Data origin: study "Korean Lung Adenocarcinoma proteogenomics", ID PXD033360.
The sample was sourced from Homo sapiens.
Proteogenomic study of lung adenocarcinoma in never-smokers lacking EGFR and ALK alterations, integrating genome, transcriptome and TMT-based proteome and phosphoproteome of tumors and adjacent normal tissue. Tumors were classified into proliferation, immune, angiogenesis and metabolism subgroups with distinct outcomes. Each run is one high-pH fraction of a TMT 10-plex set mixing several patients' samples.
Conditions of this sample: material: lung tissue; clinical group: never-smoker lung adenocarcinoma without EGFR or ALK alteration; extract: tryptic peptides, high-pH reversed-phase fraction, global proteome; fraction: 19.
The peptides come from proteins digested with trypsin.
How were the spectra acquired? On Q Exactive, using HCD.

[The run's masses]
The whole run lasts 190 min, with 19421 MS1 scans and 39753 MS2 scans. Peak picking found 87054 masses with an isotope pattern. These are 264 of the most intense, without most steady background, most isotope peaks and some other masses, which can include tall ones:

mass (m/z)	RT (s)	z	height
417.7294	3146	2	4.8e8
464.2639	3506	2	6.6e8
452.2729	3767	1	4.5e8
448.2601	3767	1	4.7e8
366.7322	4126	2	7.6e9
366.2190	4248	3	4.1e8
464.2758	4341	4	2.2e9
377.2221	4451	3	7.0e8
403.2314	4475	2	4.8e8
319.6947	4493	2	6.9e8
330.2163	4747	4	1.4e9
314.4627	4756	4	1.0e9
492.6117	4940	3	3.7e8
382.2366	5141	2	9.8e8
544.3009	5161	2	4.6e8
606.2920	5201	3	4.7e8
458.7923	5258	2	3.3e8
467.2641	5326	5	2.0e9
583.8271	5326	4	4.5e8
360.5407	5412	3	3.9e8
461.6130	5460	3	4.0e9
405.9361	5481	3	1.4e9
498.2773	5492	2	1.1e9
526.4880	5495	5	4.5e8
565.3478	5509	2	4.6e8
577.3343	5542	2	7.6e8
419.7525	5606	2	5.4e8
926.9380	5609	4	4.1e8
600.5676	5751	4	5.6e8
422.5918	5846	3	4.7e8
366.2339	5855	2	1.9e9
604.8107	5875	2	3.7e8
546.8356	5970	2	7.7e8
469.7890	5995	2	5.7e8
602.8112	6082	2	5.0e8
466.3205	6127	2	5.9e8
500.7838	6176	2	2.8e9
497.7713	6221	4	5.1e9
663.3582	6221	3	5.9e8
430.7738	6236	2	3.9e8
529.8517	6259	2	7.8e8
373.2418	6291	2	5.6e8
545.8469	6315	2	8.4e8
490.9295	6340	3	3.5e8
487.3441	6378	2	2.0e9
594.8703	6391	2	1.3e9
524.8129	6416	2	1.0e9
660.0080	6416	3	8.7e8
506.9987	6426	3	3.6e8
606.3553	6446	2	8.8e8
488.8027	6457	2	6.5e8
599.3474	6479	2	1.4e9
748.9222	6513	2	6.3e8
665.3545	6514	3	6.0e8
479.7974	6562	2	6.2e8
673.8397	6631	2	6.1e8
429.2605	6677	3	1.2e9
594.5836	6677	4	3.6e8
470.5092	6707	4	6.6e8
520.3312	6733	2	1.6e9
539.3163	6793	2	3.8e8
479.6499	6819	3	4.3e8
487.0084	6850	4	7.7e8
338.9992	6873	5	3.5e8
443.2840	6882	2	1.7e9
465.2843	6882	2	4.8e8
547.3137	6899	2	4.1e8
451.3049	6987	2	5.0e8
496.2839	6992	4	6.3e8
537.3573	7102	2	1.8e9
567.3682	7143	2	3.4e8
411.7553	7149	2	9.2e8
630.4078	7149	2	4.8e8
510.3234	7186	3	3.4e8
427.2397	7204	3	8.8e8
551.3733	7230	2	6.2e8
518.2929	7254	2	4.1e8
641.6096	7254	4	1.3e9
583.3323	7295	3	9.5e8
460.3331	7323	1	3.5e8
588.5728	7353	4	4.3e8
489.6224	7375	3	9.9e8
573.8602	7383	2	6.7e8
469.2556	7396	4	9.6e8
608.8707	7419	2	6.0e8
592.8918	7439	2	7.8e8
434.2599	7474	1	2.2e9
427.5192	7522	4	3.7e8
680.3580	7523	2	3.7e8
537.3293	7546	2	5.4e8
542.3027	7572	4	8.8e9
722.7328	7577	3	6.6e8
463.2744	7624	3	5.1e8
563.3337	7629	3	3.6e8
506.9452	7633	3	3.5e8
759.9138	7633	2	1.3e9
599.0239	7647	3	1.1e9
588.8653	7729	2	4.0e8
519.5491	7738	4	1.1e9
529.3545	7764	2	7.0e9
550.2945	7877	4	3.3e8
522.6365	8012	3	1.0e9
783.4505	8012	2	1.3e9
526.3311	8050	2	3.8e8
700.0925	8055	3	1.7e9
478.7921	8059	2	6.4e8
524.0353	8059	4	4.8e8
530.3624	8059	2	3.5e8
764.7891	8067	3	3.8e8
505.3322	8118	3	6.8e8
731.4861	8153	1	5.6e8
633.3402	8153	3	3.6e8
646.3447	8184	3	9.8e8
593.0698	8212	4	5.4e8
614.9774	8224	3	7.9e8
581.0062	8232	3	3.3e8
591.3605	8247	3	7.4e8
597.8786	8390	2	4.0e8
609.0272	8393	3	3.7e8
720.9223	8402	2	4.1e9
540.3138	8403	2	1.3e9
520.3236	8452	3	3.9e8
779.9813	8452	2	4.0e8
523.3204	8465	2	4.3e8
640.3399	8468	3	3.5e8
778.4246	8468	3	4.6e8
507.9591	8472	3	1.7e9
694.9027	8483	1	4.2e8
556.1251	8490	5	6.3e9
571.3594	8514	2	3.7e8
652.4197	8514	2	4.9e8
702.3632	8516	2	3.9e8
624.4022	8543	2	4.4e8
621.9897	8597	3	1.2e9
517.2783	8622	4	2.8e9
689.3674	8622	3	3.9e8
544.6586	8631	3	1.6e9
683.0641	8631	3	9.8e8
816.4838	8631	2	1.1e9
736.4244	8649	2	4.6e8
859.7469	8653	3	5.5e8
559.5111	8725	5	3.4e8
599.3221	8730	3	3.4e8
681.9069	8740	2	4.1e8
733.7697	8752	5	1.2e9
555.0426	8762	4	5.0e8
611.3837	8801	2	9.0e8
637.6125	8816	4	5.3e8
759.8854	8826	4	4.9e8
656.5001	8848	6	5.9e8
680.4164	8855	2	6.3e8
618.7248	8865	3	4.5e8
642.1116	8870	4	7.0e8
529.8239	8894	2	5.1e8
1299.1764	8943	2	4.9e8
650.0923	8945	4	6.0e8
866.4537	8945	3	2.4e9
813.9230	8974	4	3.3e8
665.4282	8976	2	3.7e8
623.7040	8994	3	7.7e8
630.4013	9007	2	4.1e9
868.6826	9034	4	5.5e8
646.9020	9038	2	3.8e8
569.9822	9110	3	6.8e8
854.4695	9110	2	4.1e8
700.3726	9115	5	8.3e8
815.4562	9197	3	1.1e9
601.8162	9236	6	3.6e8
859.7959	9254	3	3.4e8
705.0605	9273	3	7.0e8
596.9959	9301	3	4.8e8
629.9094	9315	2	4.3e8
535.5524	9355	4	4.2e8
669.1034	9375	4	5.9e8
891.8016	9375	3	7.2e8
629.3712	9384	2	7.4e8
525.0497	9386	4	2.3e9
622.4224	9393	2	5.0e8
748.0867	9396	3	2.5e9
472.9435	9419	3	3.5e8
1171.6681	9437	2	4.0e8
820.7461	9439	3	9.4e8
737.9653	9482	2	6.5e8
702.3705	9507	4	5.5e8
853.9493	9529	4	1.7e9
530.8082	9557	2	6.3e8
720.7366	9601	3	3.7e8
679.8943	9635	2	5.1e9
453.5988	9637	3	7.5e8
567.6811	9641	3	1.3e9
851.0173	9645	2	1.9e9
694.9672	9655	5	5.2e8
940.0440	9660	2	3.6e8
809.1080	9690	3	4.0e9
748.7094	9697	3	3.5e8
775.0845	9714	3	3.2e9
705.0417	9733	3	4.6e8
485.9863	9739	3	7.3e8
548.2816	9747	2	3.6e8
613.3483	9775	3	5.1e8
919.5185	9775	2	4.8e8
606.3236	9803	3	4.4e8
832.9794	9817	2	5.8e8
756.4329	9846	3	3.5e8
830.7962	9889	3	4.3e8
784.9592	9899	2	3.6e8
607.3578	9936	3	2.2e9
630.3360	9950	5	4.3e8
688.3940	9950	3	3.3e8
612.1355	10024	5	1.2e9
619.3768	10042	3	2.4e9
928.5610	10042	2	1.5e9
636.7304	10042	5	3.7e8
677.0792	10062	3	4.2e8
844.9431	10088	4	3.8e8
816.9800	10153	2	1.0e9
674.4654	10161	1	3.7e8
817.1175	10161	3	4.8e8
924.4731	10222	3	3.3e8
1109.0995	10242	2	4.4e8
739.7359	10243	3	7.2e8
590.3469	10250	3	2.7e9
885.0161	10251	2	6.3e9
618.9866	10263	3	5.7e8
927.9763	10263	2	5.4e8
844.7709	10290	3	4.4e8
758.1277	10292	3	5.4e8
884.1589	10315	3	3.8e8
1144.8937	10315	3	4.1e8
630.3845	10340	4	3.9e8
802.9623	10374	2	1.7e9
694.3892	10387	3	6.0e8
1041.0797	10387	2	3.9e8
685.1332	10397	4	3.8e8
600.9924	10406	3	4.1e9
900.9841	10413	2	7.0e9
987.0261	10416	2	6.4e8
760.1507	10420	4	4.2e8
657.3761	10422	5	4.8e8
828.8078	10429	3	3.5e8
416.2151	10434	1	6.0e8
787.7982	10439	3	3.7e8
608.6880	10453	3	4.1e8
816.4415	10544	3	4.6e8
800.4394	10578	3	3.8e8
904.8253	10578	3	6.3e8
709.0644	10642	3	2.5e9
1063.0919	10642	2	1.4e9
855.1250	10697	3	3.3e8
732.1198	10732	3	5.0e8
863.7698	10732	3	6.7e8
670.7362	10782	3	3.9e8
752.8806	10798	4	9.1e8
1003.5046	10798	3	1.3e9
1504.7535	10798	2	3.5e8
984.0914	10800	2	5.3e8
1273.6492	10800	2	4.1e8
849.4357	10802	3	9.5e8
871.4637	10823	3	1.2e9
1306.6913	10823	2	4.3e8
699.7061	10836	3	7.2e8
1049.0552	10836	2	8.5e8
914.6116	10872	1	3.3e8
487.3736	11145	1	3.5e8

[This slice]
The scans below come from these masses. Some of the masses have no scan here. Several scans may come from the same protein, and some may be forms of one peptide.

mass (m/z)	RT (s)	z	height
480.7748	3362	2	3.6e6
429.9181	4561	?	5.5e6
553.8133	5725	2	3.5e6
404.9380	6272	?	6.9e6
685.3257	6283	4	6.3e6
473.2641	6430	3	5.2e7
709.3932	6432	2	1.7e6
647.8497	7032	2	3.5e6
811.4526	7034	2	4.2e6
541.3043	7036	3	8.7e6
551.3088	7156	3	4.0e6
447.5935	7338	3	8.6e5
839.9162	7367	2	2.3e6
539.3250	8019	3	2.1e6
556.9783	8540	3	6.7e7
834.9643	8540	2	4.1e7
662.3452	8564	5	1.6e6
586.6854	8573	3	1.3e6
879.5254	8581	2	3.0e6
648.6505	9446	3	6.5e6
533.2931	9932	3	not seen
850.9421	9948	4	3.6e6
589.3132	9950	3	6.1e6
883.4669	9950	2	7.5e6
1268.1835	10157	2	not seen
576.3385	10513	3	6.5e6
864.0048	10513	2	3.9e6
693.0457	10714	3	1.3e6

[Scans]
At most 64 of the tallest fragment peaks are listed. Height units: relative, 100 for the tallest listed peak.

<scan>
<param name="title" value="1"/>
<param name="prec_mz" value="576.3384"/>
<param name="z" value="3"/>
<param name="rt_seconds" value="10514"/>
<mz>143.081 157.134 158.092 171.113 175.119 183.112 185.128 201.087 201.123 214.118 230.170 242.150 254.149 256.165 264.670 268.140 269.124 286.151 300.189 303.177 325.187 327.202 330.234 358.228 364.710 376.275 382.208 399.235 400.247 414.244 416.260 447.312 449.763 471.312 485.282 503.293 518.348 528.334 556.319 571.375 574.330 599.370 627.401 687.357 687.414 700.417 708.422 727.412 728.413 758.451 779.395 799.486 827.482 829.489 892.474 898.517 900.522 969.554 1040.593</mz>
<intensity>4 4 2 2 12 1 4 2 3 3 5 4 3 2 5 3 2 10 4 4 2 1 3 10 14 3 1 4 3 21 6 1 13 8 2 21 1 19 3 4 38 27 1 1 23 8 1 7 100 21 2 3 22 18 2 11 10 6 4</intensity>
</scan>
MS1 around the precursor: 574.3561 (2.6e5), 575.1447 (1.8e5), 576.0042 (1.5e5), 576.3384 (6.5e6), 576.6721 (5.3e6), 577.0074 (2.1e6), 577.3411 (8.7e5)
Peak labels: 175.119 [y1], 303.177 [y2], 416.260 [y3], 503.293 [y4], 574.330 [y5], 687.414 [y6], 758.451 [y7], 829.489 [y8], 900.522 [y9], 358.228 [b1], 471.312 [b2], 528.334 [b3], 599.370 [b4], 728.413 [b5], 827.482 [b6], 898.517 [b7], 969.554 [b8], 1040.593 [b9], 158.092 [y1-NH3], 286.151 [y2-NH3], 399.235 [y3-NH3], 485.282 [y4-H2O], 556.319 [y5-H2O], 330.234 [a1], 571.375 [a4], 700.417 [a5], 799.486 [a6], 143.081 [int(AA)], 157.134 [int(AL-CO)], 171.113 [int(LG)], 183.112 [int(SL-H2O)], 185.128 [int(AL)], 201.087 [int(AE)], 201.123 [int(SL)], 214.118 [int(AAA)], 242.150 [int(LQ)], 256.165 [int(AAL)], 327.202 [int(AAAL)], 230.170 [intact tag]
Top candidate: [TMT6plex]-QLGAEVAAALASLQR 99%
Protein: E3 ubiquitin-protein ligase TRIM68 (TRIM68, Q6AZZ1)

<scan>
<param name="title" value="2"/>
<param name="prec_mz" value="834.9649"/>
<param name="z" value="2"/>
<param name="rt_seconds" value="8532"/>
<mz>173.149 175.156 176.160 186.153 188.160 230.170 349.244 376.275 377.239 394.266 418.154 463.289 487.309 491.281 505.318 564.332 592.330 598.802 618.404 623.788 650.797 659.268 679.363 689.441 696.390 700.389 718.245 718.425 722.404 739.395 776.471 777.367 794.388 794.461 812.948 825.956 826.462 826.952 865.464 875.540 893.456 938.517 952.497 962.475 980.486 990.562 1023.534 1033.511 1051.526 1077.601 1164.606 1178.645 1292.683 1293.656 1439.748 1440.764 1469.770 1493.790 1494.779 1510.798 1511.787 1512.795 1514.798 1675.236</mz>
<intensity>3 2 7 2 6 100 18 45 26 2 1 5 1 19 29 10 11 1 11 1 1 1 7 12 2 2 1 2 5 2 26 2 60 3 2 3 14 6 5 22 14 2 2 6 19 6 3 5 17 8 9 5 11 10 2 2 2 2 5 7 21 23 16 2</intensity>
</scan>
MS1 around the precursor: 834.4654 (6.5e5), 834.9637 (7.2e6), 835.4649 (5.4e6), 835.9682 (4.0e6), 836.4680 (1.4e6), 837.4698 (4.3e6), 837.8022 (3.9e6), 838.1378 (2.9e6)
Peak labels: 376.275 [y1], 505.318 [y2], 618.404 [y3], 689.441 [y4], 776.471 [y5], 875.540 [y6], 990.562 [y7], 1077.601 [y8], 1178.645 [y9], 1292.683 [y10], 377.239 [b1], 491.281 [b2], 592.330 [b3], 679.363 [b4], 794.388 [b5], 893.456 [b6], 980.486 [b7], 1051.526 [b8], 1164.606 [b9], 1293.656 [b10], 487.309 [y2-H2O], 777.367 [b5-NH3], 962.475 [b7-H2O], 1033.511 [b8-H2O], 349.244 [a1], 463.289 [a2], 564.332 [a3], 865.464 [a6], 952.497 [a7], 1023.534 [a8], 825.956 [precursor-H2O++], 418.154 [int(NTSD)], 230.170 [intact tag]
Top candidate: [TMT6plex]-FNTSDVSAIEK[TMT6plex] 99%
Protein: Hexokinase-1 (HK1, P19367)

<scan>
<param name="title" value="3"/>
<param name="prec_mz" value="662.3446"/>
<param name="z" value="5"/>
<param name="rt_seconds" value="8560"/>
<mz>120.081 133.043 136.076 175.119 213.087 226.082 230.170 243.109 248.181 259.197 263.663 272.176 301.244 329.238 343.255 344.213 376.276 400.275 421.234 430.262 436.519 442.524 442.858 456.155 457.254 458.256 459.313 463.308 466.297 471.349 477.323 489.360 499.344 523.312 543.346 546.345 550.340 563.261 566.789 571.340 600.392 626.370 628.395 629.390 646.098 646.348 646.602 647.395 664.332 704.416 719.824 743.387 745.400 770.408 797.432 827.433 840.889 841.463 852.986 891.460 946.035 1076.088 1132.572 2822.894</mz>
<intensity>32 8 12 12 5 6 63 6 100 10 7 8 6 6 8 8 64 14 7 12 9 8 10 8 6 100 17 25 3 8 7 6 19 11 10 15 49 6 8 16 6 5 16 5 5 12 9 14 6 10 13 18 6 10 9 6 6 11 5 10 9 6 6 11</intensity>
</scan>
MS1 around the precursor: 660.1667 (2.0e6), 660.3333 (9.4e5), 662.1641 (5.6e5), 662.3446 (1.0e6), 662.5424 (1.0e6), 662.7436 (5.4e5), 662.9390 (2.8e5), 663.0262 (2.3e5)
Peak labels: no assignments
Top candidate: no peptide assigned

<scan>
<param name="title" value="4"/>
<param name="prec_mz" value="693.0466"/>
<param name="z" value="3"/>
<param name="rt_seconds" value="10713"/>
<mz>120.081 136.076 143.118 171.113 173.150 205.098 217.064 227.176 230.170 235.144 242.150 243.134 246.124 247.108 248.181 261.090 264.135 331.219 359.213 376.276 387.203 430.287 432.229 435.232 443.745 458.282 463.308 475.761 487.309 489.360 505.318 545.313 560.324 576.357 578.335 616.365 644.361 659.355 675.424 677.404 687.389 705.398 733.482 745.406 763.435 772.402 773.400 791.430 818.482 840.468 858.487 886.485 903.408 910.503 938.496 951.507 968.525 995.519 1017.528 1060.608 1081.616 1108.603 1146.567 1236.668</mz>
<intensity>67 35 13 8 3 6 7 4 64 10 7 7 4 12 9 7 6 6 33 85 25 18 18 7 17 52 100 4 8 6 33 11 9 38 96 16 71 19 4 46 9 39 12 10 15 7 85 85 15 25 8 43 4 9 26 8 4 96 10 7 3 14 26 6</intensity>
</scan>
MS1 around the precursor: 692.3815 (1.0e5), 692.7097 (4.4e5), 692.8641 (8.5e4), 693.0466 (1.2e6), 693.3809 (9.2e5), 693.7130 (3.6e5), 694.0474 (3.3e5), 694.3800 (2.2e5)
Peak labels: 376.276 [y1], 505.318 [y2], 576.357 [y3], 705.398 [y4], 818.482 [y5], 1060.608 [y7], 432.229 [b2], 545.313 [b3], 659.355 [b4], 773.400 [b5], 886.485 [b6], 1017.528 [b7], 1146.567 [b8], 487.309 [y2-H2O], 687.389 [y4-H2O], 644.361 [y9-NH3++], 745.406 [a5], 858.487 [a6], 230.170 [intact tag]
Top candidate: [TMT6plex]-SDLNNLMELLEAEK[TMT6plex] 99%
Protein: Kinesin-like protein KIF15 (KIF15, Q9NS87)
Likely interfering peptide: [TMT6plex]-EVWFFGLQYVDSK[TMT6plex]/3 at m/z 692.71, with 458.282 [b2], 463.308 [y2], 578.335 [y3], 677.404 [y4], 791.430 [b4], 840.468 [y5], 938.496 [b5], 968.525 [y6], 995.519 [b6], 1081.616 [y7], 1108.603 [b7], 1236.668 [b8]

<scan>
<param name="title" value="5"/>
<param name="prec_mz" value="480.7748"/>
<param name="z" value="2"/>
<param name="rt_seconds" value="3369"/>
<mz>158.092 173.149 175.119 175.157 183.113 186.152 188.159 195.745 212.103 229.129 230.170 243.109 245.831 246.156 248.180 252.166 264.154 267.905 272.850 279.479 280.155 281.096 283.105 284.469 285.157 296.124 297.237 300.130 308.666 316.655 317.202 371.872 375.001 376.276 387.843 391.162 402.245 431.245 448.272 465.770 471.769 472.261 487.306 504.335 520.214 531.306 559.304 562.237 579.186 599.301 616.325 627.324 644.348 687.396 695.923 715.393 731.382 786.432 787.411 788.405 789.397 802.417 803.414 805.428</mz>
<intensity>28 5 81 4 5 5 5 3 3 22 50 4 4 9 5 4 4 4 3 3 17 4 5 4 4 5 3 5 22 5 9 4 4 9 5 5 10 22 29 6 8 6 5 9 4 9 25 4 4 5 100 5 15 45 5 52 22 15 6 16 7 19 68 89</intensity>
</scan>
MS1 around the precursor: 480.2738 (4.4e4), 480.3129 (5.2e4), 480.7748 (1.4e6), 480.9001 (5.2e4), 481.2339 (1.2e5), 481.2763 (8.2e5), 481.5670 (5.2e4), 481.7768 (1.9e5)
Peak labels: 175.119 [y1], 246.156 [y2], 402.245 [y4], 644.348 [y6], 317.202 [b1], 431.245 [b2], 559.304 [b3], 616.325 [b4], 715.393 [b5], 786.432 [b6], 158.092 [y1-NH3], 229.129 [y2-NH3], 627.324 [y6-NH3], 599.301 [b4-NH3], 531.306 [a3], 687.396 [a5], 471.769 [precursor-H2O++], 472.261 [precursor-NH3++], 243.109 [int(NQ)], 285.157 [int(QGV)], 300.130 [int(NQG)], 230.170 [intact tag]
Top candidate: [TMT6plex]-SNQGVAR 95%
Protein: EMILIN-1 (EMILIN1, Q9Y6C2)

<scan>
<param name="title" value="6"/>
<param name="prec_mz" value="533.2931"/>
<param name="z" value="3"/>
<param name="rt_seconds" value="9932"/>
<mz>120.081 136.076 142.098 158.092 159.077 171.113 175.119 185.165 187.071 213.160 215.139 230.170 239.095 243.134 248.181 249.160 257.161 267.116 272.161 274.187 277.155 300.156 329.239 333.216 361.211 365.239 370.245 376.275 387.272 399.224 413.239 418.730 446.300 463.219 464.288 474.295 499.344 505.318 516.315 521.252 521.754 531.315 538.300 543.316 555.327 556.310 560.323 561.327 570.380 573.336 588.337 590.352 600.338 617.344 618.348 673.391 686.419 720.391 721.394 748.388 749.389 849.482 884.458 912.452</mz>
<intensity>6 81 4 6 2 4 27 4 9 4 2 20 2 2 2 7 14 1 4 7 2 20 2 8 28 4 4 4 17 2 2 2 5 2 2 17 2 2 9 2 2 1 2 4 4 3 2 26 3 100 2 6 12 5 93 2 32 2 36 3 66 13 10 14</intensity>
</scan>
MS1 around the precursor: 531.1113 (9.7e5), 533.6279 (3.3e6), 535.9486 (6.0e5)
Peak labels: 175.119 [y1], 274.187 [y2], 387.272 [y3], 516.315 [y4], 573.336 [y5], 686.419 [y6], 849.482 [y7], 361.211 [b1], 474.295 [b2], 561.327 [b3], 618.348 [b4], 749.389 [b5], 912.452 [b6], 158.092 [y1-NH3], 257.161 [y2-NH3], 370.245 [y3-NH3], 555.327 [y5-H2O], 556.310 [y5-NH3], 543.316 [b3-H2O], 600.338 [b4-H2O], 333.216 [a1], 446.300 [a2], 590.352 [a4], 721.394 [a5], 884.458 [a6], 159.077 [int(GE-CO)], 171.113 [int(LG)], 185.165 [int(IV-CO)], 187.071 [int(GE)], 213.160 [int(IV)], 215.139 [int(EI-CO)], 243.134 [int(EI)], 249.160 [int(YL-CO)], 277.155 [int(YL)], 300.156 [int(LGE)], 399.224 [int(GEIV)], 413.239 [int(LGEI)], 463.219 [int(YLGE)], 136.076 [immonium Y], 230.170 [intact tag]
Top candidate: [TMT6plex]-MISGMYLGEIVR 99%
Protein: Hexokinase-1 (HK1, P19367) (or a close relative)

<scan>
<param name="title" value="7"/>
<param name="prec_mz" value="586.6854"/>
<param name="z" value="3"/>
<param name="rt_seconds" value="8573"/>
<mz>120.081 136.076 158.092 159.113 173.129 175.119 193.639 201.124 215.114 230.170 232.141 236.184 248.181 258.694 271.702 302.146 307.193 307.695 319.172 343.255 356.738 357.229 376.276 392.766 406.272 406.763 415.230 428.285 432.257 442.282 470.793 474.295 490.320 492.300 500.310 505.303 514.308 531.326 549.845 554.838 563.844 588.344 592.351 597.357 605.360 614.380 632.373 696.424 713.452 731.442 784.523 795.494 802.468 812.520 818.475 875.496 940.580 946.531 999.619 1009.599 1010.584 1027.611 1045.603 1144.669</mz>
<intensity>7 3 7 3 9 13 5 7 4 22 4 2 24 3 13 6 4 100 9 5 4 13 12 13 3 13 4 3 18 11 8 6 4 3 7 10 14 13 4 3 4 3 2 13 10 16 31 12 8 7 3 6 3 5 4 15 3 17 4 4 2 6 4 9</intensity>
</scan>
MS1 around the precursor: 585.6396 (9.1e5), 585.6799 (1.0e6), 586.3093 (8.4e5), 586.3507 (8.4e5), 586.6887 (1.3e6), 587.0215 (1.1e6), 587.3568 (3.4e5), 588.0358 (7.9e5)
Peak labels: 175.119 [y1], 232.141 [y2], 319.172 [y3], 432.257 [y4], 531.326 [y5], 632.373 [y6], 731.442 [y7], 818.475 [y8], 875.496 [y9], 946.531 [y10], 1045.603 [y11], 1144.669 [y12], 193.639 [b1++], 614.380 [b3], 307.695 [b3++], 713.452 [b4], 357.229 [b4++], 812.520 [b5], 406.763 [b5++], 442.282 [b6++], 940.580 [b7], 470.793 [b7++], 1027.611 [b8], 514.308 [b8++], 563.844 [b9++], 158.092 [y1-NH3], 215.114 [y2-NH3], 302.146 [y3-NH3], 415.230 [y4-NH3], 597.357 [b3-NH3], 696.424 [b4-NH3], 795.494 [b5-NH3], 1009.599 [b8-H2O], 1010.584 [b8-NH3], 505.303 [b8-H2O++], 554.838 [b9-H2O++], 605.360 [b10-H2O++], 784.523 [a5], 999.619 [a8], 173.129 [int(VT-CO)], 201.124 [int(VT)], 230.170 [intact tag]
Top candidate: [TMT6plex]-RLDVVAGSVTVLSGR 99%
Protein: EMILIN-1 (EMILIN1, Q9Y6C2)

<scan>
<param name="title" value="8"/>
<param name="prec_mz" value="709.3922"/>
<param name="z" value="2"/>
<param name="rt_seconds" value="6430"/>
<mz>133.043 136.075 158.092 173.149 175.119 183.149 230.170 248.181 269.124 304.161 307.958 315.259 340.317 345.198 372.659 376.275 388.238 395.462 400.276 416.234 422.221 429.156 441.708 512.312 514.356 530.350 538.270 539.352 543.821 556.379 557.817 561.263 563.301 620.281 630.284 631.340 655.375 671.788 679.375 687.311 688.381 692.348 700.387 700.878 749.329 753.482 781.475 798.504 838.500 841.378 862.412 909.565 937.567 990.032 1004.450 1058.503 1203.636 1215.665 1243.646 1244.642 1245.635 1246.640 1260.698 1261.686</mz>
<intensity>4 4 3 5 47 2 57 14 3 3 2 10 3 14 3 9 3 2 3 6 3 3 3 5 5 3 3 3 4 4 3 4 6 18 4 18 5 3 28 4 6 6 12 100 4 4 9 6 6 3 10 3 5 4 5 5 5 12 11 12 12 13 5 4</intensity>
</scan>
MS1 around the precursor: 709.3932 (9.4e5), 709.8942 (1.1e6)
Peak labels: 175.119 [y1], 304.161 [y2], 620.281 [y5], 749.329 [y6], 862.412 [y7], 538.270 [y9++], 400.276 [b2], 556.379 [b3], 798.504 [b5], 557.817 [b8++], 158.092 [y1-NH3], 1058.503 [y9-NH3], 539.352 [b3-NH3], 781.475 [b5-NH3], 838.500 [b6-NH3], 937.567 [b7-NH3], 315.259 [a1], 700.387 [precursor-H2O++], 700.878 [precursor-NH3++], 133.043 [immonium C(cam)], 230.170 [intact tag]
Top candidate: [TMT6plex]-LGRLEGVC[Carbamidomethyl]ER 99%
Protein: EMILIN-1 (EMILIN1, Q9Y6C2)

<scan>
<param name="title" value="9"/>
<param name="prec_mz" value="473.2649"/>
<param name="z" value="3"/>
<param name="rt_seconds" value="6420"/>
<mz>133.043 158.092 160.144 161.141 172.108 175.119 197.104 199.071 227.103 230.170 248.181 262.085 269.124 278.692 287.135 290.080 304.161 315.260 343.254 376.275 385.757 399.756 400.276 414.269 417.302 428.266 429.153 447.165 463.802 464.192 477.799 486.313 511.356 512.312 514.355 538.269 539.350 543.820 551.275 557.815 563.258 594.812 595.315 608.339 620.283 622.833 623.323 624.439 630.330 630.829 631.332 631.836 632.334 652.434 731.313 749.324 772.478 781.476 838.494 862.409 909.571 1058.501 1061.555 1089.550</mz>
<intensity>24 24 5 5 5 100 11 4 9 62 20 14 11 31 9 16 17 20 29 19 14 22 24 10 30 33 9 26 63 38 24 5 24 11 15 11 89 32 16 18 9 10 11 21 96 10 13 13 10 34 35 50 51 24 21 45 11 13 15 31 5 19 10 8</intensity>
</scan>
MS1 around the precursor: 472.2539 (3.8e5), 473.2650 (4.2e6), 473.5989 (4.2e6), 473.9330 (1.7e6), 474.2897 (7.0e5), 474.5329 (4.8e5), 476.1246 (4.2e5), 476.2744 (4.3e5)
Same neutral mass as scan 8, at another charge and at about the same time. The peaks in common include scan 8's b2, b8++, y1, y2, y5, y6, y7 and y9++.
Peak labels: 175.119 [y1], 304.161 [y2], 464.192 [y3], 563.258 [y4], 620.283 [y5], 749.324 [y6], 862.409 [y7], 538.269 [y9++], 343.254 [b1], 400.276 [b2], 278.692 [b3++], 399.756 [b5++], 428.266 [b6++], 477.799 [b7++], 557.815 [b8++], 158.092 [y1-NH3], 287.135 [y2-NH3], 447.165 [y3-NH3], 731.313 [y6-H2O], 1058.501 [y9-NH3], 539.350 [b3-NH3], 652.434 [b4-NH3], 781.476 [b5-NH3], 838.494 [b6-NH3], 315.260 [a1], 262.085 [int(C[Carbamidomethyl]E-CO)], 290.080 [int(C[Carbamidomethyl]E)], 133.043 [immonium C(cam)], 230.170 [intact tag]
Top candidate: [TMT6plex]-LGRLEGVC[Carbamidomethyl]ER 99%
Protein: EMILIN-1 (EMILIN1, Q9Y6C2)

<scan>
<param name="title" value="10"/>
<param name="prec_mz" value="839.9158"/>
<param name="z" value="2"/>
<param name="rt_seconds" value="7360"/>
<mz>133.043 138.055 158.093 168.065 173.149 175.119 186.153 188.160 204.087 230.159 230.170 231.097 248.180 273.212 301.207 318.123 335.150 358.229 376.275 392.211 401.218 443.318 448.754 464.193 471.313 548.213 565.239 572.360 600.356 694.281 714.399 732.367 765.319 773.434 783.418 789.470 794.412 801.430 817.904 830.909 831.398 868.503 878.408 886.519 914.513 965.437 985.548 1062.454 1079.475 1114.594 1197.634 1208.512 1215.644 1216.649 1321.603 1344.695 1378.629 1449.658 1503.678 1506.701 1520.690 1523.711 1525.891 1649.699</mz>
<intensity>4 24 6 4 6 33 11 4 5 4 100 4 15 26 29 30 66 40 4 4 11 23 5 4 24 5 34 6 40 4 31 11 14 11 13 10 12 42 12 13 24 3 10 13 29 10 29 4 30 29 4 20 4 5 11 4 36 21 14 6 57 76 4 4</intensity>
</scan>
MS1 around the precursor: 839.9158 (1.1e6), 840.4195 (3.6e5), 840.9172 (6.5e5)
Peak labels: 175.119 [y1], 335.150 [y2], 464.193 [y3], 565.239 [y4], 694.281 [y5], 765.319 [y6], 878.408 [y7], 965.437 [y8], 1079.475 [y9], 1208.512 [y10], 1321.603 [y11], 1378.629 [y12], 301.207 [b1], 358.229 [b2], 471.313 [b3], 600.356 [b4], 714.399 [b5], 801.430 [b6], 914.513 [b7], 985.548 [b8], 1114.594 [b9], 1215.644 [b10], 1344.695 [b11], 158.093 [y1-NH3], 318.123 [y2-NH3], 548.213 [y4-NH3], 1062.454 [y9-NH3], 783.418 [b6-H2O], 1197.634 [b10-H2O], 273.212 [a1], 443.318 [a3], 572.360 [a4], 773.434 [a6], 886.519 [a7], 830.909 [precursor-H2O++], 831.398 [precursor-NH3++], 231.097 [int(ET)], 133.043 [immonium C(cam)], 230.170 [intact tag], 1216.649 [b10 13C]
Top candidate: [TMT6plex]-AGLENSLAETEC[Carbamidomethyl]R 99%
Protein: Keratin, type I cytoskeletal 15 (KRT15, P19012) (or a close relative), a common contaminant

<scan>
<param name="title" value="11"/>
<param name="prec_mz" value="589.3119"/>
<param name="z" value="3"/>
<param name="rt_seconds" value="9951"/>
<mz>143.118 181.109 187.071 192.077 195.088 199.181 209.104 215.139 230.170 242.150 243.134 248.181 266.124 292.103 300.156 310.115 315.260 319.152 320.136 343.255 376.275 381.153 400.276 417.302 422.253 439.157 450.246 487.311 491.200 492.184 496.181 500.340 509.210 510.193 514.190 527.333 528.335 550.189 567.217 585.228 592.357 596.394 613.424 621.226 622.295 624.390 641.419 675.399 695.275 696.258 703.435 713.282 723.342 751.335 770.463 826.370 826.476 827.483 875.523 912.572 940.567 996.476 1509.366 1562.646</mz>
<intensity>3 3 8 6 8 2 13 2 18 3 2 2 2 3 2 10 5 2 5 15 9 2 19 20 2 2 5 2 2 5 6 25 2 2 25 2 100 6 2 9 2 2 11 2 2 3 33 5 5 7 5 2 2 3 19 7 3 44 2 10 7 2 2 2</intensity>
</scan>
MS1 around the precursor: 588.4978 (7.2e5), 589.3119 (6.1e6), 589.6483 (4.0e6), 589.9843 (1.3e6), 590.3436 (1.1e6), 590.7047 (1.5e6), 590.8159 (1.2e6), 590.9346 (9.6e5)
Peak labels: 514.190 [y5], 585.228 [y6], 713.282 [y7], 826.370 [y8], 996.476 [y10], 343.255 [b1], 400.276 [b2], 528.335 [b3], 641.419 [b4], 770.463 [b5], 827.483 [b6], 940.567 [b7], 187.071 [y2-H2O], 496.181 [y5-H2O], 567.217 [y6-H2O], 695.275 [y7-H2O], 696.258 [y7-NH3], 624.390 [b4-NH3], 315.260 [a1], 500.340 [a3], 613.424 [a4], 912.572 [a7], 181.109 [int(AH-CO)], 195.088 [int(HG)], 209.104 [int(AH)], 215.139 [int(LE-CO)], 242.150 [int(QL)], 243.134 [int(LE)], 266.124 [int(AHG)], 300.156 [int(LEG)], 310.115 [int(HGD)], 381.153 [int(AHGD)], 439.157 [int(HGDE)], 450.246 [int(LQAH)], 230.170 [intact tag]
Top candidate: [TMT6plex]-LGQLEGLLQAHGDEG 99%
Protein: EMILIN-1 (EMILIN1, Q9Y6C2)

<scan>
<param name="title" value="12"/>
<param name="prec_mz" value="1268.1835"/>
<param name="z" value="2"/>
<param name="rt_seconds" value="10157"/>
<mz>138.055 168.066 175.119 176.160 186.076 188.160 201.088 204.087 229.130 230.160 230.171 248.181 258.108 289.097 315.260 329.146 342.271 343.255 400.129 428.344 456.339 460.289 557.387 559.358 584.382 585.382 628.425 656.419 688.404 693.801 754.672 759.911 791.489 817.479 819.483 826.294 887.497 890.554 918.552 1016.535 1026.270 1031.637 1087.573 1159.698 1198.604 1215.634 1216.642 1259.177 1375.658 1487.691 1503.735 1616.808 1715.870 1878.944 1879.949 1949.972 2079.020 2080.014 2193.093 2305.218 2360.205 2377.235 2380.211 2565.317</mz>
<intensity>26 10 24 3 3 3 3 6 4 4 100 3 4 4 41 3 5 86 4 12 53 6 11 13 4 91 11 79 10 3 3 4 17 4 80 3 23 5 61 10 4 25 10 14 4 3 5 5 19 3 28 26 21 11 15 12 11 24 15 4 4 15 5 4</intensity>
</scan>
Peak labels: 175.119 [y1], 460.289 [y4], 559.358 [y5], 688.404 [y6], 887.497 [y8], 1016.535 [y9], 1087.573 [y10], 1215.634 [y11], 1375.658 [y12], 1503.735 [y13], 1616.808 [y14], 1715.870 [y15], 1878.944 [y16], 1949.972 [y17], 2079.020 [y18], 343.255 [b1], 456.339 [b2], 585.382 [b3], 656.419 [b4], 819.483 [b5], 918.552 [b6], 1031.637 [b7], 1159.698 [b8], 229.130 [y2-NH3], 1198.604 [y11-NH3], 315.260 [a1], 428.344 [a2], 557.387 [a3], 628.425 [a4], 791.489 [a5], 890.554 [a6], 1259.177 [precursor-NH3++], 201.088 [int(EA)], 258.108 [int(QE)], 289.097 [int(QC[Carbamidomethyl])], 329.146 [int(QAE)], 230.171 [intact tag], 1216.642 [y11 13C], 1879.949 [y16 13C], 2080.014 [y18 13C]
Top candidate: [TMT6plex]-LIEAYVIQC[Carbamidomethyl]QAEAQEVTIAR with an M+1 precursor 99%
Protein: BRO1 domain-containing protein BROX (BROX, Q5VW32)

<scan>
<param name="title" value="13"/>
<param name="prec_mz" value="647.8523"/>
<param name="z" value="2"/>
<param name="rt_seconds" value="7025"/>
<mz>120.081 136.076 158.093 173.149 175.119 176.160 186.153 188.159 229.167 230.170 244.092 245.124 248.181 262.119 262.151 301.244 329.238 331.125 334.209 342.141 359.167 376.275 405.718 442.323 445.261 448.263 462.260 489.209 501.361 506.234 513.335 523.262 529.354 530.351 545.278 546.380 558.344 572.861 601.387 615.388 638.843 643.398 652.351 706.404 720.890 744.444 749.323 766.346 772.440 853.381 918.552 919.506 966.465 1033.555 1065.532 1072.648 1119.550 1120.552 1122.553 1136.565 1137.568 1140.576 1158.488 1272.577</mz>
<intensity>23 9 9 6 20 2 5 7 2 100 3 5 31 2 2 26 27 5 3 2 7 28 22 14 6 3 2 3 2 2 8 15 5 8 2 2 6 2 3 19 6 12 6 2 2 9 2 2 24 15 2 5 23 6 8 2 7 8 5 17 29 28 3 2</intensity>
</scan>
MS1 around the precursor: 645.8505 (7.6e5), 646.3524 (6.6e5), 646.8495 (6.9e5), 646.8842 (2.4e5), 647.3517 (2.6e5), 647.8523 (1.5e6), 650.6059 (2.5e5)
Peak labels: 175.119 [y1], 262.151 [y2], 523.262 [y4], 766.346 [y6], 853.381 [y7], 966.465 [y8], 329.238 [b1], 442.323 [b2], 529.354 [b3], 643.398 [b4], 772.440 [b5], 919.506 [b6], 1033.555 [b7], 158.093 [y1-NH3], 245.124 [y2-NH3], 359.167 [y3-NH3], 506.234 [y4-NH3], 749.323 [y6-NH3], 301.244 [a1], 501.361 [a3], 744.444 [a5], 638.843 [precursor-H2O++], 331.125 [int(SNE)], 120.081 [immonium F], 230.170 [intact tag]
Top candidate: [TMT6plex]-VISNEFNSR 99%
Protein: Ubiquitin-protein ligase E3A (UBE3A, Q05086)

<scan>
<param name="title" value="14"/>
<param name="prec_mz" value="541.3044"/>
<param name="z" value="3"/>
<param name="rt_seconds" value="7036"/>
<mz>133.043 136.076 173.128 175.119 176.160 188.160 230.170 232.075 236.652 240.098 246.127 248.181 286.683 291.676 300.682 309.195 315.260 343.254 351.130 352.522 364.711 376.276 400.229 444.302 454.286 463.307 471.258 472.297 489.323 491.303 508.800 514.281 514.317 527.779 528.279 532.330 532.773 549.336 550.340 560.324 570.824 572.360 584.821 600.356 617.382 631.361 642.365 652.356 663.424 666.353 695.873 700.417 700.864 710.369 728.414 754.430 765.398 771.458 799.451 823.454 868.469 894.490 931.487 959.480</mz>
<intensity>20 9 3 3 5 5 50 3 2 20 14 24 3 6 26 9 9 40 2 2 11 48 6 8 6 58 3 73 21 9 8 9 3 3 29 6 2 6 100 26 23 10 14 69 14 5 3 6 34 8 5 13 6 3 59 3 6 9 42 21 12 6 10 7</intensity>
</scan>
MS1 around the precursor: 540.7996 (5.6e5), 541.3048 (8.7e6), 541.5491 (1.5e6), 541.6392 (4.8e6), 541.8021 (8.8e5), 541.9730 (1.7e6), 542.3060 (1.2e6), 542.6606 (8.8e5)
Peak labels: 376.276 [y1], 463.307 [y2], 550.340 [y3], 663.424 [y4], 823.454 [y5], 894.490 [y6], 343.254 [b1], 472.297 [b2], 600.356 [b3], 728.414 [b4], 799.451 [b5], 959.480 [b6], 532.330 [y3-H2O], 454.286 [b2-H2O], 315.260 [a1], 444.302 [a2], 572.360 [a3], 700.417 [a4], 771.458 [a5], 931.487 [a6], 232.075 [int(AC[Carbamidomethyl])], 133.043 [immonium C(cam)], 230.170 [intact tag]
Top candidate: [TMT6plex]-LEQQAC[Carbamidomethyl]LSSK[TMT6plex] 99%
Protein: Testican-2 (SPOCK2, Q92563)

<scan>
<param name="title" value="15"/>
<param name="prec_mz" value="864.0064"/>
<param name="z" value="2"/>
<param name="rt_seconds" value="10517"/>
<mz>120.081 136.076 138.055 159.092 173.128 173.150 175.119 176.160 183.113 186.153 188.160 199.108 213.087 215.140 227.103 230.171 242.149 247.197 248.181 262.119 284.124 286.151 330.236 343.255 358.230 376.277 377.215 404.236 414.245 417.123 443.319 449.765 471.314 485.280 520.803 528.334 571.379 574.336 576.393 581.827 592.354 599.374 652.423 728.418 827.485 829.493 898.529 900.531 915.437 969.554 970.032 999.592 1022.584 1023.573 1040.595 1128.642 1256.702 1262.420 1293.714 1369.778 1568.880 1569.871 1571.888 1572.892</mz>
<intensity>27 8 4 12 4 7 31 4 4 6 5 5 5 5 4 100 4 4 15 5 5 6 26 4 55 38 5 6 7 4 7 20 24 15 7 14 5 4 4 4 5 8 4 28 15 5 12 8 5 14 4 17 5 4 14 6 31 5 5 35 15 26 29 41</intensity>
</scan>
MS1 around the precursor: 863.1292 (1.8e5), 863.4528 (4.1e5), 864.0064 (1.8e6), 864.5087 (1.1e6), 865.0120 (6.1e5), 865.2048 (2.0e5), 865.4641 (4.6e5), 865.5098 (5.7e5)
The same neutral mass as scan 1, in a different charge state and at about the same time. Shared peaks include that scan's b6, b7, b8, b9, y1, y5, y8 and y9.
Peak labels: 175.119 [y1], 574.336 [y5], 829.493 [y8], 900.531 [y9], 999.592 [y10], 1128.642 [y11], 1256.702 [y13], 1369.778 [y14], 358.230 [b1], 471.314 [b2], 528.334 [b3], 599.374 [b4], 728.418 [b5], 827.485 [b6], 898.529 [b7], 969.554 [b8], 1040.595 [b9], 286.151 [y2-NH3], 485.280 [y4-H2O], 1022.584 [b9-H2O], 1023.573 [b9-NH3], 330.236 [a1], 443.319 [a2], 571.379 [a4], 242.149 [int(LQ)], 230.171 [intact tag]
Top candidate: [TMT6plex]-QLGAEVAAALASLQR 99%
Protein: E3 ubiquitin-protein ligase TRIM68 (TRIM68, Q6AZZ1)

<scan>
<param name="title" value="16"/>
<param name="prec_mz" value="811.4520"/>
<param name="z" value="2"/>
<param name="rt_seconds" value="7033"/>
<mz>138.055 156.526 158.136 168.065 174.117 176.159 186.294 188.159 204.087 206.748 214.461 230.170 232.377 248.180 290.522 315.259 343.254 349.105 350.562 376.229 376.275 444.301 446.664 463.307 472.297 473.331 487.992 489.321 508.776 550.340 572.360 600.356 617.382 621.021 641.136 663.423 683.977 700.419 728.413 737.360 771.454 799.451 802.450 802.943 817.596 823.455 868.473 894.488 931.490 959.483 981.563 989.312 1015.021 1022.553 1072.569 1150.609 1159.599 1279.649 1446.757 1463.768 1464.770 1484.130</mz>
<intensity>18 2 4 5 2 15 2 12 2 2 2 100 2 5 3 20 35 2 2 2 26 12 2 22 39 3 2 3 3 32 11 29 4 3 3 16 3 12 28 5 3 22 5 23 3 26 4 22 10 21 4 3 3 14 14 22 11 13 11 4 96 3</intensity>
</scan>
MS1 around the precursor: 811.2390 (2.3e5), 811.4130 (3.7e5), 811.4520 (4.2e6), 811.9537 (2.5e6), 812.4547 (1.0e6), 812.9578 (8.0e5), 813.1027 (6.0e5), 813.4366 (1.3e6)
Same neutral mass as scan 14, in a different charge state and at about the same time. Recurring here: scan 14's b5, b6, y1, y2, y3, y4, y5 and y6.
Peak labels: 376.275 [y1], 463.307 [y2], 550.340 [y3], 663.423 [y4], 823.455 [y5], 894.488 [y6], 1022.553 [y7], 1150.609 [y8], 1279.649 [y9], 343.254 [b1], 472.297 [b2], 600.356 [b3], 728.413 [b4], 799.451 [b5], 959.483 [b6], 1072.569 [b7], 1159.599 [b8], 315.259 [a1], 444.301 [a2], 572.360 [a3], 700.419 [a4], 771.454 [a5], 931.490 [a6], 802.450 [precursor-H2O++], 802.943 [precursor-NH3++], 230.170 [intact tag]
Top candidate: [TMT6plex]-LEQQAC[Carbamidomethyl]LSSK[TMT6plex] 99%
Protein: Testican-2 (SPOCK2, Q92563)

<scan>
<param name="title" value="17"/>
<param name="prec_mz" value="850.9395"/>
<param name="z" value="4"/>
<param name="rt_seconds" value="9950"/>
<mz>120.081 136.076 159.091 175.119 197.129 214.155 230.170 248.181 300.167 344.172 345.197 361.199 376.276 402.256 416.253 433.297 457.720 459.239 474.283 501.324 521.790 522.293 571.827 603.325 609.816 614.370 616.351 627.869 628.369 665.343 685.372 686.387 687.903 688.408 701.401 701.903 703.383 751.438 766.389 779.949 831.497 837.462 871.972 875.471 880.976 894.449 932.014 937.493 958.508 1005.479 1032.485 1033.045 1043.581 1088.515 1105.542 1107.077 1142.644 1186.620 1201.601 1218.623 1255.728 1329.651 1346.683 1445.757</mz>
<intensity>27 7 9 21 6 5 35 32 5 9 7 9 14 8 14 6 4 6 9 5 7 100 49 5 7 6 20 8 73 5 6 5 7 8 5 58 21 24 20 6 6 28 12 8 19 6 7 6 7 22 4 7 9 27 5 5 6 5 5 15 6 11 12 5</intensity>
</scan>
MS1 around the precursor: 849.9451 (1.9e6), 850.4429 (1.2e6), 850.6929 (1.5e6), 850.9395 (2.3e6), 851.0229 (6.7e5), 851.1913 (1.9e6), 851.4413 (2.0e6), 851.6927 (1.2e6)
Peak labels: 175.119 [y1], 361.199 [y2], 474.283 [y3], 603.325 [y4], 766.389 [y5], 894.449 [y6], 345.197 [b1], 831.497 [b3], 416.253 [b3++], 1043.581 [b5], 522.293 [b5++], 1142.644 [b6], 571.827 [b6++], 1255.728 [b7], 628.369 [b7++], 701.903 [b8++], 751.438 [b9++], 779.949 [b10++], 837.462 [b11++], 880.976 [b12++], 344.172 [y2-NH3], 1005.479 [y7-NH3], 1105.542 [y8-CH4SO], 1218.623 [y9-CH4SO], 1346.683 [y10-CH4SO], 1445.757 [y11-CH4SO], 871.972 [b12-H2O++], 937.493 [b13-H2O++], 120.081 [immonium F], 136.076 [immonium Y], 159.091 [immonium W], 230.170 [intact tag]
Top candidate: [TMT6plex]-DK[TMT6plex]EPDVLFVGDSMVQLM[Oxidation]QQYEIWR 70% / [TMT6plex]-DK[TMT6plex]EPDVLFVGDSM[Oxidation]VQLMQQYEIWR 30%
Too few site-determining ions to place the modification firmly.
Protein: Platelet-activating factor acetylhydrolase IB subunit alpha2 (PAFAH1B2, P68402)

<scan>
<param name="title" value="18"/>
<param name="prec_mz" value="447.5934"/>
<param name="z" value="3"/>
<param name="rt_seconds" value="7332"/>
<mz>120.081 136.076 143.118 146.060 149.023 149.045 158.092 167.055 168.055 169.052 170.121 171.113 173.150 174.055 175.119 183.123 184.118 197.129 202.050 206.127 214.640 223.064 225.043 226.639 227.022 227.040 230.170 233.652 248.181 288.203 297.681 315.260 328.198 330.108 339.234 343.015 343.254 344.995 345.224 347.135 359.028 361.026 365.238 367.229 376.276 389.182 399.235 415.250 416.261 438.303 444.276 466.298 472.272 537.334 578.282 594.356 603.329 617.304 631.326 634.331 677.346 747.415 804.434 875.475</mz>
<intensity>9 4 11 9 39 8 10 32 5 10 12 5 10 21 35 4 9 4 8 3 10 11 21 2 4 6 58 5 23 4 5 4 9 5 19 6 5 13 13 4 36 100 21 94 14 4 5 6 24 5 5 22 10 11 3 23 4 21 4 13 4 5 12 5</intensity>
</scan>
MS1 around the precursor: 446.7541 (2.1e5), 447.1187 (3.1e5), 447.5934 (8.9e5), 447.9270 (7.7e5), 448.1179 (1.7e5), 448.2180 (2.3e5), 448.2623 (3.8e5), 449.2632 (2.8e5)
Peak labels: 175.119 [y1], 288.203 [y2], 345.224 [y3], 416.261 [y4], 634.331 [y5], 747.415 [y6], 804.434 [y7], 875.475 [y8], 367.229 [b1], 184.118 [b1++], 466.298 [b2], 233.652 [b2++], 537.334 [b3], 594.356 [b4], 297.681 [b4++], 158.092 [y1-NH3], 328.198 [y3-NH3], 399.235 [y4-NH3], 617.304 [y5-NH3], 339.234 [a1], 438.303 [a2], 347.135 [int(W[Dioxidation]AG)], 389.182 [int(GLW[Dioxidation])], 230.170 [intact tag]
Top candidate: [TMT6plex]-HVAGLW[Dioxidation]AGLR 90%
Protein: EMILIN-1 (EMILIN1, Q9Y6C2)

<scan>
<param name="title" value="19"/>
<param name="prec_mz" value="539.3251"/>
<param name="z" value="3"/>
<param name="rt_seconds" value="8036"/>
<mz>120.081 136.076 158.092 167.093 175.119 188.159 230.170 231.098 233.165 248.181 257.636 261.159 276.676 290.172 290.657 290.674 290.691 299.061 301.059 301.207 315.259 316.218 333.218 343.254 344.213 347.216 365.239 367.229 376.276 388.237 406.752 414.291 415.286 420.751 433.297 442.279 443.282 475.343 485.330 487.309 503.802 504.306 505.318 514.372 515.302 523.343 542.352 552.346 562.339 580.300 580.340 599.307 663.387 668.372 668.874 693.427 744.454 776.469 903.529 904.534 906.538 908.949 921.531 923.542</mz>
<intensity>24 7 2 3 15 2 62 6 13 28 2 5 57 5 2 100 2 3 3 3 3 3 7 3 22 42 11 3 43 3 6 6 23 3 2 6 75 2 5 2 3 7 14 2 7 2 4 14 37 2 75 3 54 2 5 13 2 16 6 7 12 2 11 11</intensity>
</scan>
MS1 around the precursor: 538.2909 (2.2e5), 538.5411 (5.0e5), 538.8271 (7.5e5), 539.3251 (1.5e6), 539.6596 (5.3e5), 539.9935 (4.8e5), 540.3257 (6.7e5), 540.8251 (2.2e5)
Peak labels: 376.276 [y1], 505.318 [y2], 562.339 [y3], 663.387 [y4], 776.469 [y5], 923.542 [y6], 344.213 [b1], 443.282 [b2], 580.340 [b3], 290.674 [b3++], 693.427 [b4], 347.216 [b4++], 420.751 [b5++], 487.309 [y2-H2O], 316.218 [a1], 415.286 [a2], 552.346 [a3], 233.165 [int(LF-CO)], 261.159 [int(LF)], 120.081 [immonium F], 230.170 [intact tag]
Top candidate: [TMT6plex]-NVHLFITGEK[TMT6plex] 99%
Protein: U3 small nucleolar RNA-associated protein 25 homolog (UTP25, Q68CQ4)

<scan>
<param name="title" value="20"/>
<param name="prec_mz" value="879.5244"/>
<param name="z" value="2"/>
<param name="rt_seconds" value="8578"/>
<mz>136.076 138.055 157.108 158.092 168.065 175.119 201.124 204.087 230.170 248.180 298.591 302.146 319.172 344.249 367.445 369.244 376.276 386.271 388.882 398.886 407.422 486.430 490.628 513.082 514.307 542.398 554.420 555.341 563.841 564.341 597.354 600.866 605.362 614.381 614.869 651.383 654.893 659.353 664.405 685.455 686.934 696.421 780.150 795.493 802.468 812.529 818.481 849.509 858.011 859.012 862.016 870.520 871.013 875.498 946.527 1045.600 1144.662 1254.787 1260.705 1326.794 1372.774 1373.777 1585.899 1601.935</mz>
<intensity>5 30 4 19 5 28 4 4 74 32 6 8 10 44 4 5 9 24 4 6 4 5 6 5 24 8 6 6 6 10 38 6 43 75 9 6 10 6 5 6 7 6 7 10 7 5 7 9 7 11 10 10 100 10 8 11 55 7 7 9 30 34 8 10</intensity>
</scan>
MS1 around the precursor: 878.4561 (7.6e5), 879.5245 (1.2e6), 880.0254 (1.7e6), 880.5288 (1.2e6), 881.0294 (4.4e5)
The same neutral mass as scan 7, in a different charge state and at about the same time. Recurring here: scan 7's b9++, y1, y3, y8, y9, y10, y11 and y12.
Peak labels: 175.119 [y1], 319.172 [y3], 818.481 [y8], 875.498 [y9], 946.527 [y10], 1045.600 [y11], 1144.662 [y12], 1372.774 [y14], 386.271 [b1], 614.381 [b3], 514.307 [b8++], 563.841 [b9++], 1326.794 [b11], 157.108 [y1-H2O], 158.092 [y1-NH3], 302.146 [y3-NH3], 597.354 [b3-NH3], 696.421 [b4-NH3], 795.493 [b5-NH3], 605.362 [b10-H2O++], 654.893 [b11-H2O++], 870.520 [precursor-H2O++], 871.013 [precursor-NH3++], 201.124 [int(VT)], 230.170 [intact tag], 1373.777 [y14 13C]
Top candidate: [TMT6plex]-RLDVVAGSVTVLSGR 99%
Protein: EMILIN-1 (EMILIN1, Q9Y6C2)

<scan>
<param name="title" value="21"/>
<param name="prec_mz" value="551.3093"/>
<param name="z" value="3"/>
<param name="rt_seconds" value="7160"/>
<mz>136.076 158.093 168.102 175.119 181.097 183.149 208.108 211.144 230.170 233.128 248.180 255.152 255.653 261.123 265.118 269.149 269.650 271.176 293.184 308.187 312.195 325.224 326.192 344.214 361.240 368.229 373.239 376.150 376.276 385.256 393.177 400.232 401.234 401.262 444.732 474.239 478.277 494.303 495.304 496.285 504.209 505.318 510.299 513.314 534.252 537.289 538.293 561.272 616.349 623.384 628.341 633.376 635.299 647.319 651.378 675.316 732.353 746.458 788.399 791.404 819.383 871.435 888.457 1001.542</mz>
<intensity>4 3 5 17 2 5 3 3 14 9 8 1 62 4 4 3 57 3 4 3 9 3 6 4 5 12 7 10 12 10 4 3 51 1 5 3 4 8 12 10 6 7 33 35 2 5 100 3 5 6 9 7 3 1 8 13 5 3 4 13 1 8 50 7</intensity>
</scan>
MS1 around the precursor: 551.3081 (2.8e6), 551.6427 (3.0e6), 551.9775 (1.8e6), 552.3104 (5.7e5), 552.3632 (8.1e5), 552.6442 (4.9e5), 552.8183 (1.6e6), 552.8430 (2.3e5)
Peak labels: 175.119 [y1], 385.256 [y3], 513.314 [y4], 628.341 [y5], 791.404 [y6], 888.457 [y7], 444.732 [y7++], 1001.542 [y8], 344.214 [b2], 401.234 [b3], 538.293 [b4], 269.650 [b4++], 651.378 [b5], 326.192 [b5++], 158.093 [y1-NH3], 271.176 [y2-NH3], 368.229 [y3-NH3], 495.304 [y4-H2O], 496.285 [y4-NH3], 871.435 [y7-NH3], 746.458 [b6-H2O], 373.239 [a3], 510.299 [a4], 623.384 [a5], 183.149 [int(LP-CO)], 211.144 [int(LP)], 233.128 [int(PY-CO)], 261.123 [int(PY)], 376.150 [int(PYD)], 504.209 [int(PYDQ)], 136.076 [immonium Y], 230.170 [intact tag]
Top candidate: [TMT6plex]-GGGHILPYDQPLR 99%
Protein: Probable serine carboxypeptidase CPVL (CPVL, Q9H3G5)

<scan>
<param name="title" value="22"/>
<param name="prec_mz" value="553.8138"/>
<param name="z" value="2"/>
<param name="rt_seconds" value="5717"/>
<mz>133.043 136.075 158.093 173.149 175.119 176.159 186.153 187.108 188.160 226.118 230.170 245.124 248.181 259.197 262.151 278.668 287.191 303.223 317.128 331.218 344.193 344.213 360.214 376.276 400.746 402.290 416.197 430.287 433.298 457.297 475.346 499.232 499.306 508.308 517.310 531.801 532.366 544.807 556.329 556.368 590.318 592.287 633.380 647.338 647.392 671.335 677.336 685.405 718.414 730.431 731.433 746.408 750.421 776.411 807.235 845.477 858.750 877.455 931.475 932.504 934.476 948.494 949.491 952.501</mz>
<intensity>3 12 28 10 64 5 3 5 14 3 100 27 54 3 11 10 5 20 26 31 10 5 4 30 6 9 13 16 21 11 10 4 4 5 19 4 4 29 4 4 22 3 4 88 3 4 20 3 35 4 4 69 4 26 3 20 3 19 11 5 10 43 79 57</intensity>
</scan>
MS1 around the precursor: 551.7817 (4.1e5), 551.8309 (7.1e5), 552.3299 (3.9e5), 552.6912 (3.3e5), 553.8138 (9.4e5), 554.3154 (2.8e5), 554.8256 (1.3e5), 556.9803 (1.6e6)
Peak labels: 175.119 [y1], 262.151 [y2], 517.310 [y5], 677.336 [y6], 776.411 [y7], 331.218 [b1], 430.287 [b2], 590.318 [b3], 647.338 [b4], 746.408 [b5], 845.477 [b6], 932.504 [b7], 158.093 [y1-NH3], 245.124 [y2-NH3], 344.193 [y3-NH3], 303.223 [a1], 402.290 [a2], 718.414 [a5], 544.807 [precursor-H2O++], 187.108 [int(VS)], 317.128 [int(VC[Carbamidomethyl]G)], 416.197 [int(VC[Carbamidomethyl]GV)], 133.043 [immonium C(cam)], 230.170 [intact tag]
Top candidate: [TMT6plex]-TVC[Carbamidomethyl]GVVSR 99%
Protein: Hexokinase-1 (HK1, P19367)

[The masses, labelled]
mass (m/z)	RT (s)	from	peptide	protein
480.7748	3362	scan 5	[TMT6plex]-SNQGVAR	EMILIN1
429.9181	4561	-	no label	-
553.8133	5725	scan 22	[TMT6plex]-TVC[Carbamidomethyl]GVVSR	HK1
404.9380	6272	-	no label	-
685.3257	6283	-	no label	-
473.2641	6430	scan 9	[TMT6plex]-LGRLEGVC[Carbamidomethyl]ER	EMILIN1
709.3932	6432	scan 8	[TMT6plex]-LGRLEGVC[Carbamidomethyl]ER	EMILIN1
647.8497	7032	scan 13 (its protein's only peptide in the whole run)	[TMT6plex]-VISNEFNSR	UBE3A (rests on one peptide)
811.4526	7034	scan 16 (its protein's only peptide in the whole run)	[TMT6plex]-LEQQAC[Carbamidomethyl]LSSK[TMT6plex]	SPOCK2 (rests on one peptide)
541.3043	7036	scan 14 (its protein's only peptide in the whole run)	[TMT6plex]-LEQQAC[Carbamidomethyl]LSSK[TMT6plex]	SPOCK2 (rests on one peptide)
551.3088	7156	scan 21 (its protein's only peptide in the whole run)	[TMT6plex]-GGGHILPYDQPLR	CPVL (rests on one peptide)
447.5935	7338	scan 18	[TMT6plex]-HVAGLW[Dioxidation]AGLR	EMILIN1
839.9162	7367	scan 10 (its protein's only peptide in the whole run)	[TMT6plex]-AGLENSLAETEC[Carbamidomethyl]R	KRT15 (or a close relative), a contaminant (rests on one peptide)
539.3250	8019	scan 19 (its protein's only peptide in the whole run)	[TMT6plex]-NVHLFITGEK[TMT6plex]	UTP25 (rests on one peptide)
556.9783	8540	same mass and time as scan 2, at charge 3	[TMT6plex]-FNTSDVSAIEK[TMT6plex]	HK1
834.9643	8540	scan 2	[TMT6plex]-FNTSDVSAIEK[TMT6plex]	HK1
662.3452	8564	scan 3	no label	-
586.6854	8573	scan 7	[TMT6plex]-RLDVVAGSVTVLSGR	EMILIN1
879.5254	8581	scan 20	[TMT6plex]-RLDVVAGSVTVLSGR	EMILIN1
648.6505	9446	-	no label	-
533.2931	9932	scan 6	[TMT6plex]-MISGMYLGEIVR	HK1 (or a close relative)
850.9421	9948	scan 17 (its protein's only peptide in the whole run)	[TMT6plex]-DK[TMT6plex]EPDVLFVGDSMVQLM[Oxidation]QQYEIWR (site uncertain)	PAFAH1B2 (rests on one peptide)
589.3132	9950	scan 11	[TMT6plex]-LGQLEGLLQAHGDEG	EMILIN1
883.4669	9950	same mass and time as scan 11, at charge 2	[TMT6plex]-LGQLEGLLQAHGDEG	EMILIN1
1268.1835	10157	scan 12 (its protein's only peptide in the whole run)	[TMT6plex]-LIEAYVIQC[Carbamidomethyl]QAEAQEVTIAR with an M+1 precursor	BROX (rests on one peptide)
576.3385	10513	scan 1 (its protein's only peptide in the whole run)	[TMT6plex]-QLGAEVAAALASLQR	TRIM68 (rests on one peptide)
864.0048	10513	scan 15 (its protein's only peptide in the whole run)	[TMT6plex]-QLGAEVAAALASLQR	TRIM68 (rests on one peptide)
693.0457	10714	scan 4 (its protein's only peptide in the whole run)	[TMT6plex]-SDLNNLMELLEAEK[TMT6plex]	KIF15 (rests on one peptide)

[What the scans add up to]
- Scans 2, 6 and 22: 3 peptides of Hexokinase-1 (HK1, P19367). These scans cover residues 334-344, 744-755 and 821-828 of its 917 residues. 1 of the peptides could also come from a close relative.
- Scans 5, 7, 8, 9, 11, 18 and 20: 5 peptides of EMILIN-1 (EMILIN1, Q9Y6C2). These scans cover residues 368-382, 567-581, 727-736, 754-763 and 936-942 of its 1016 residues.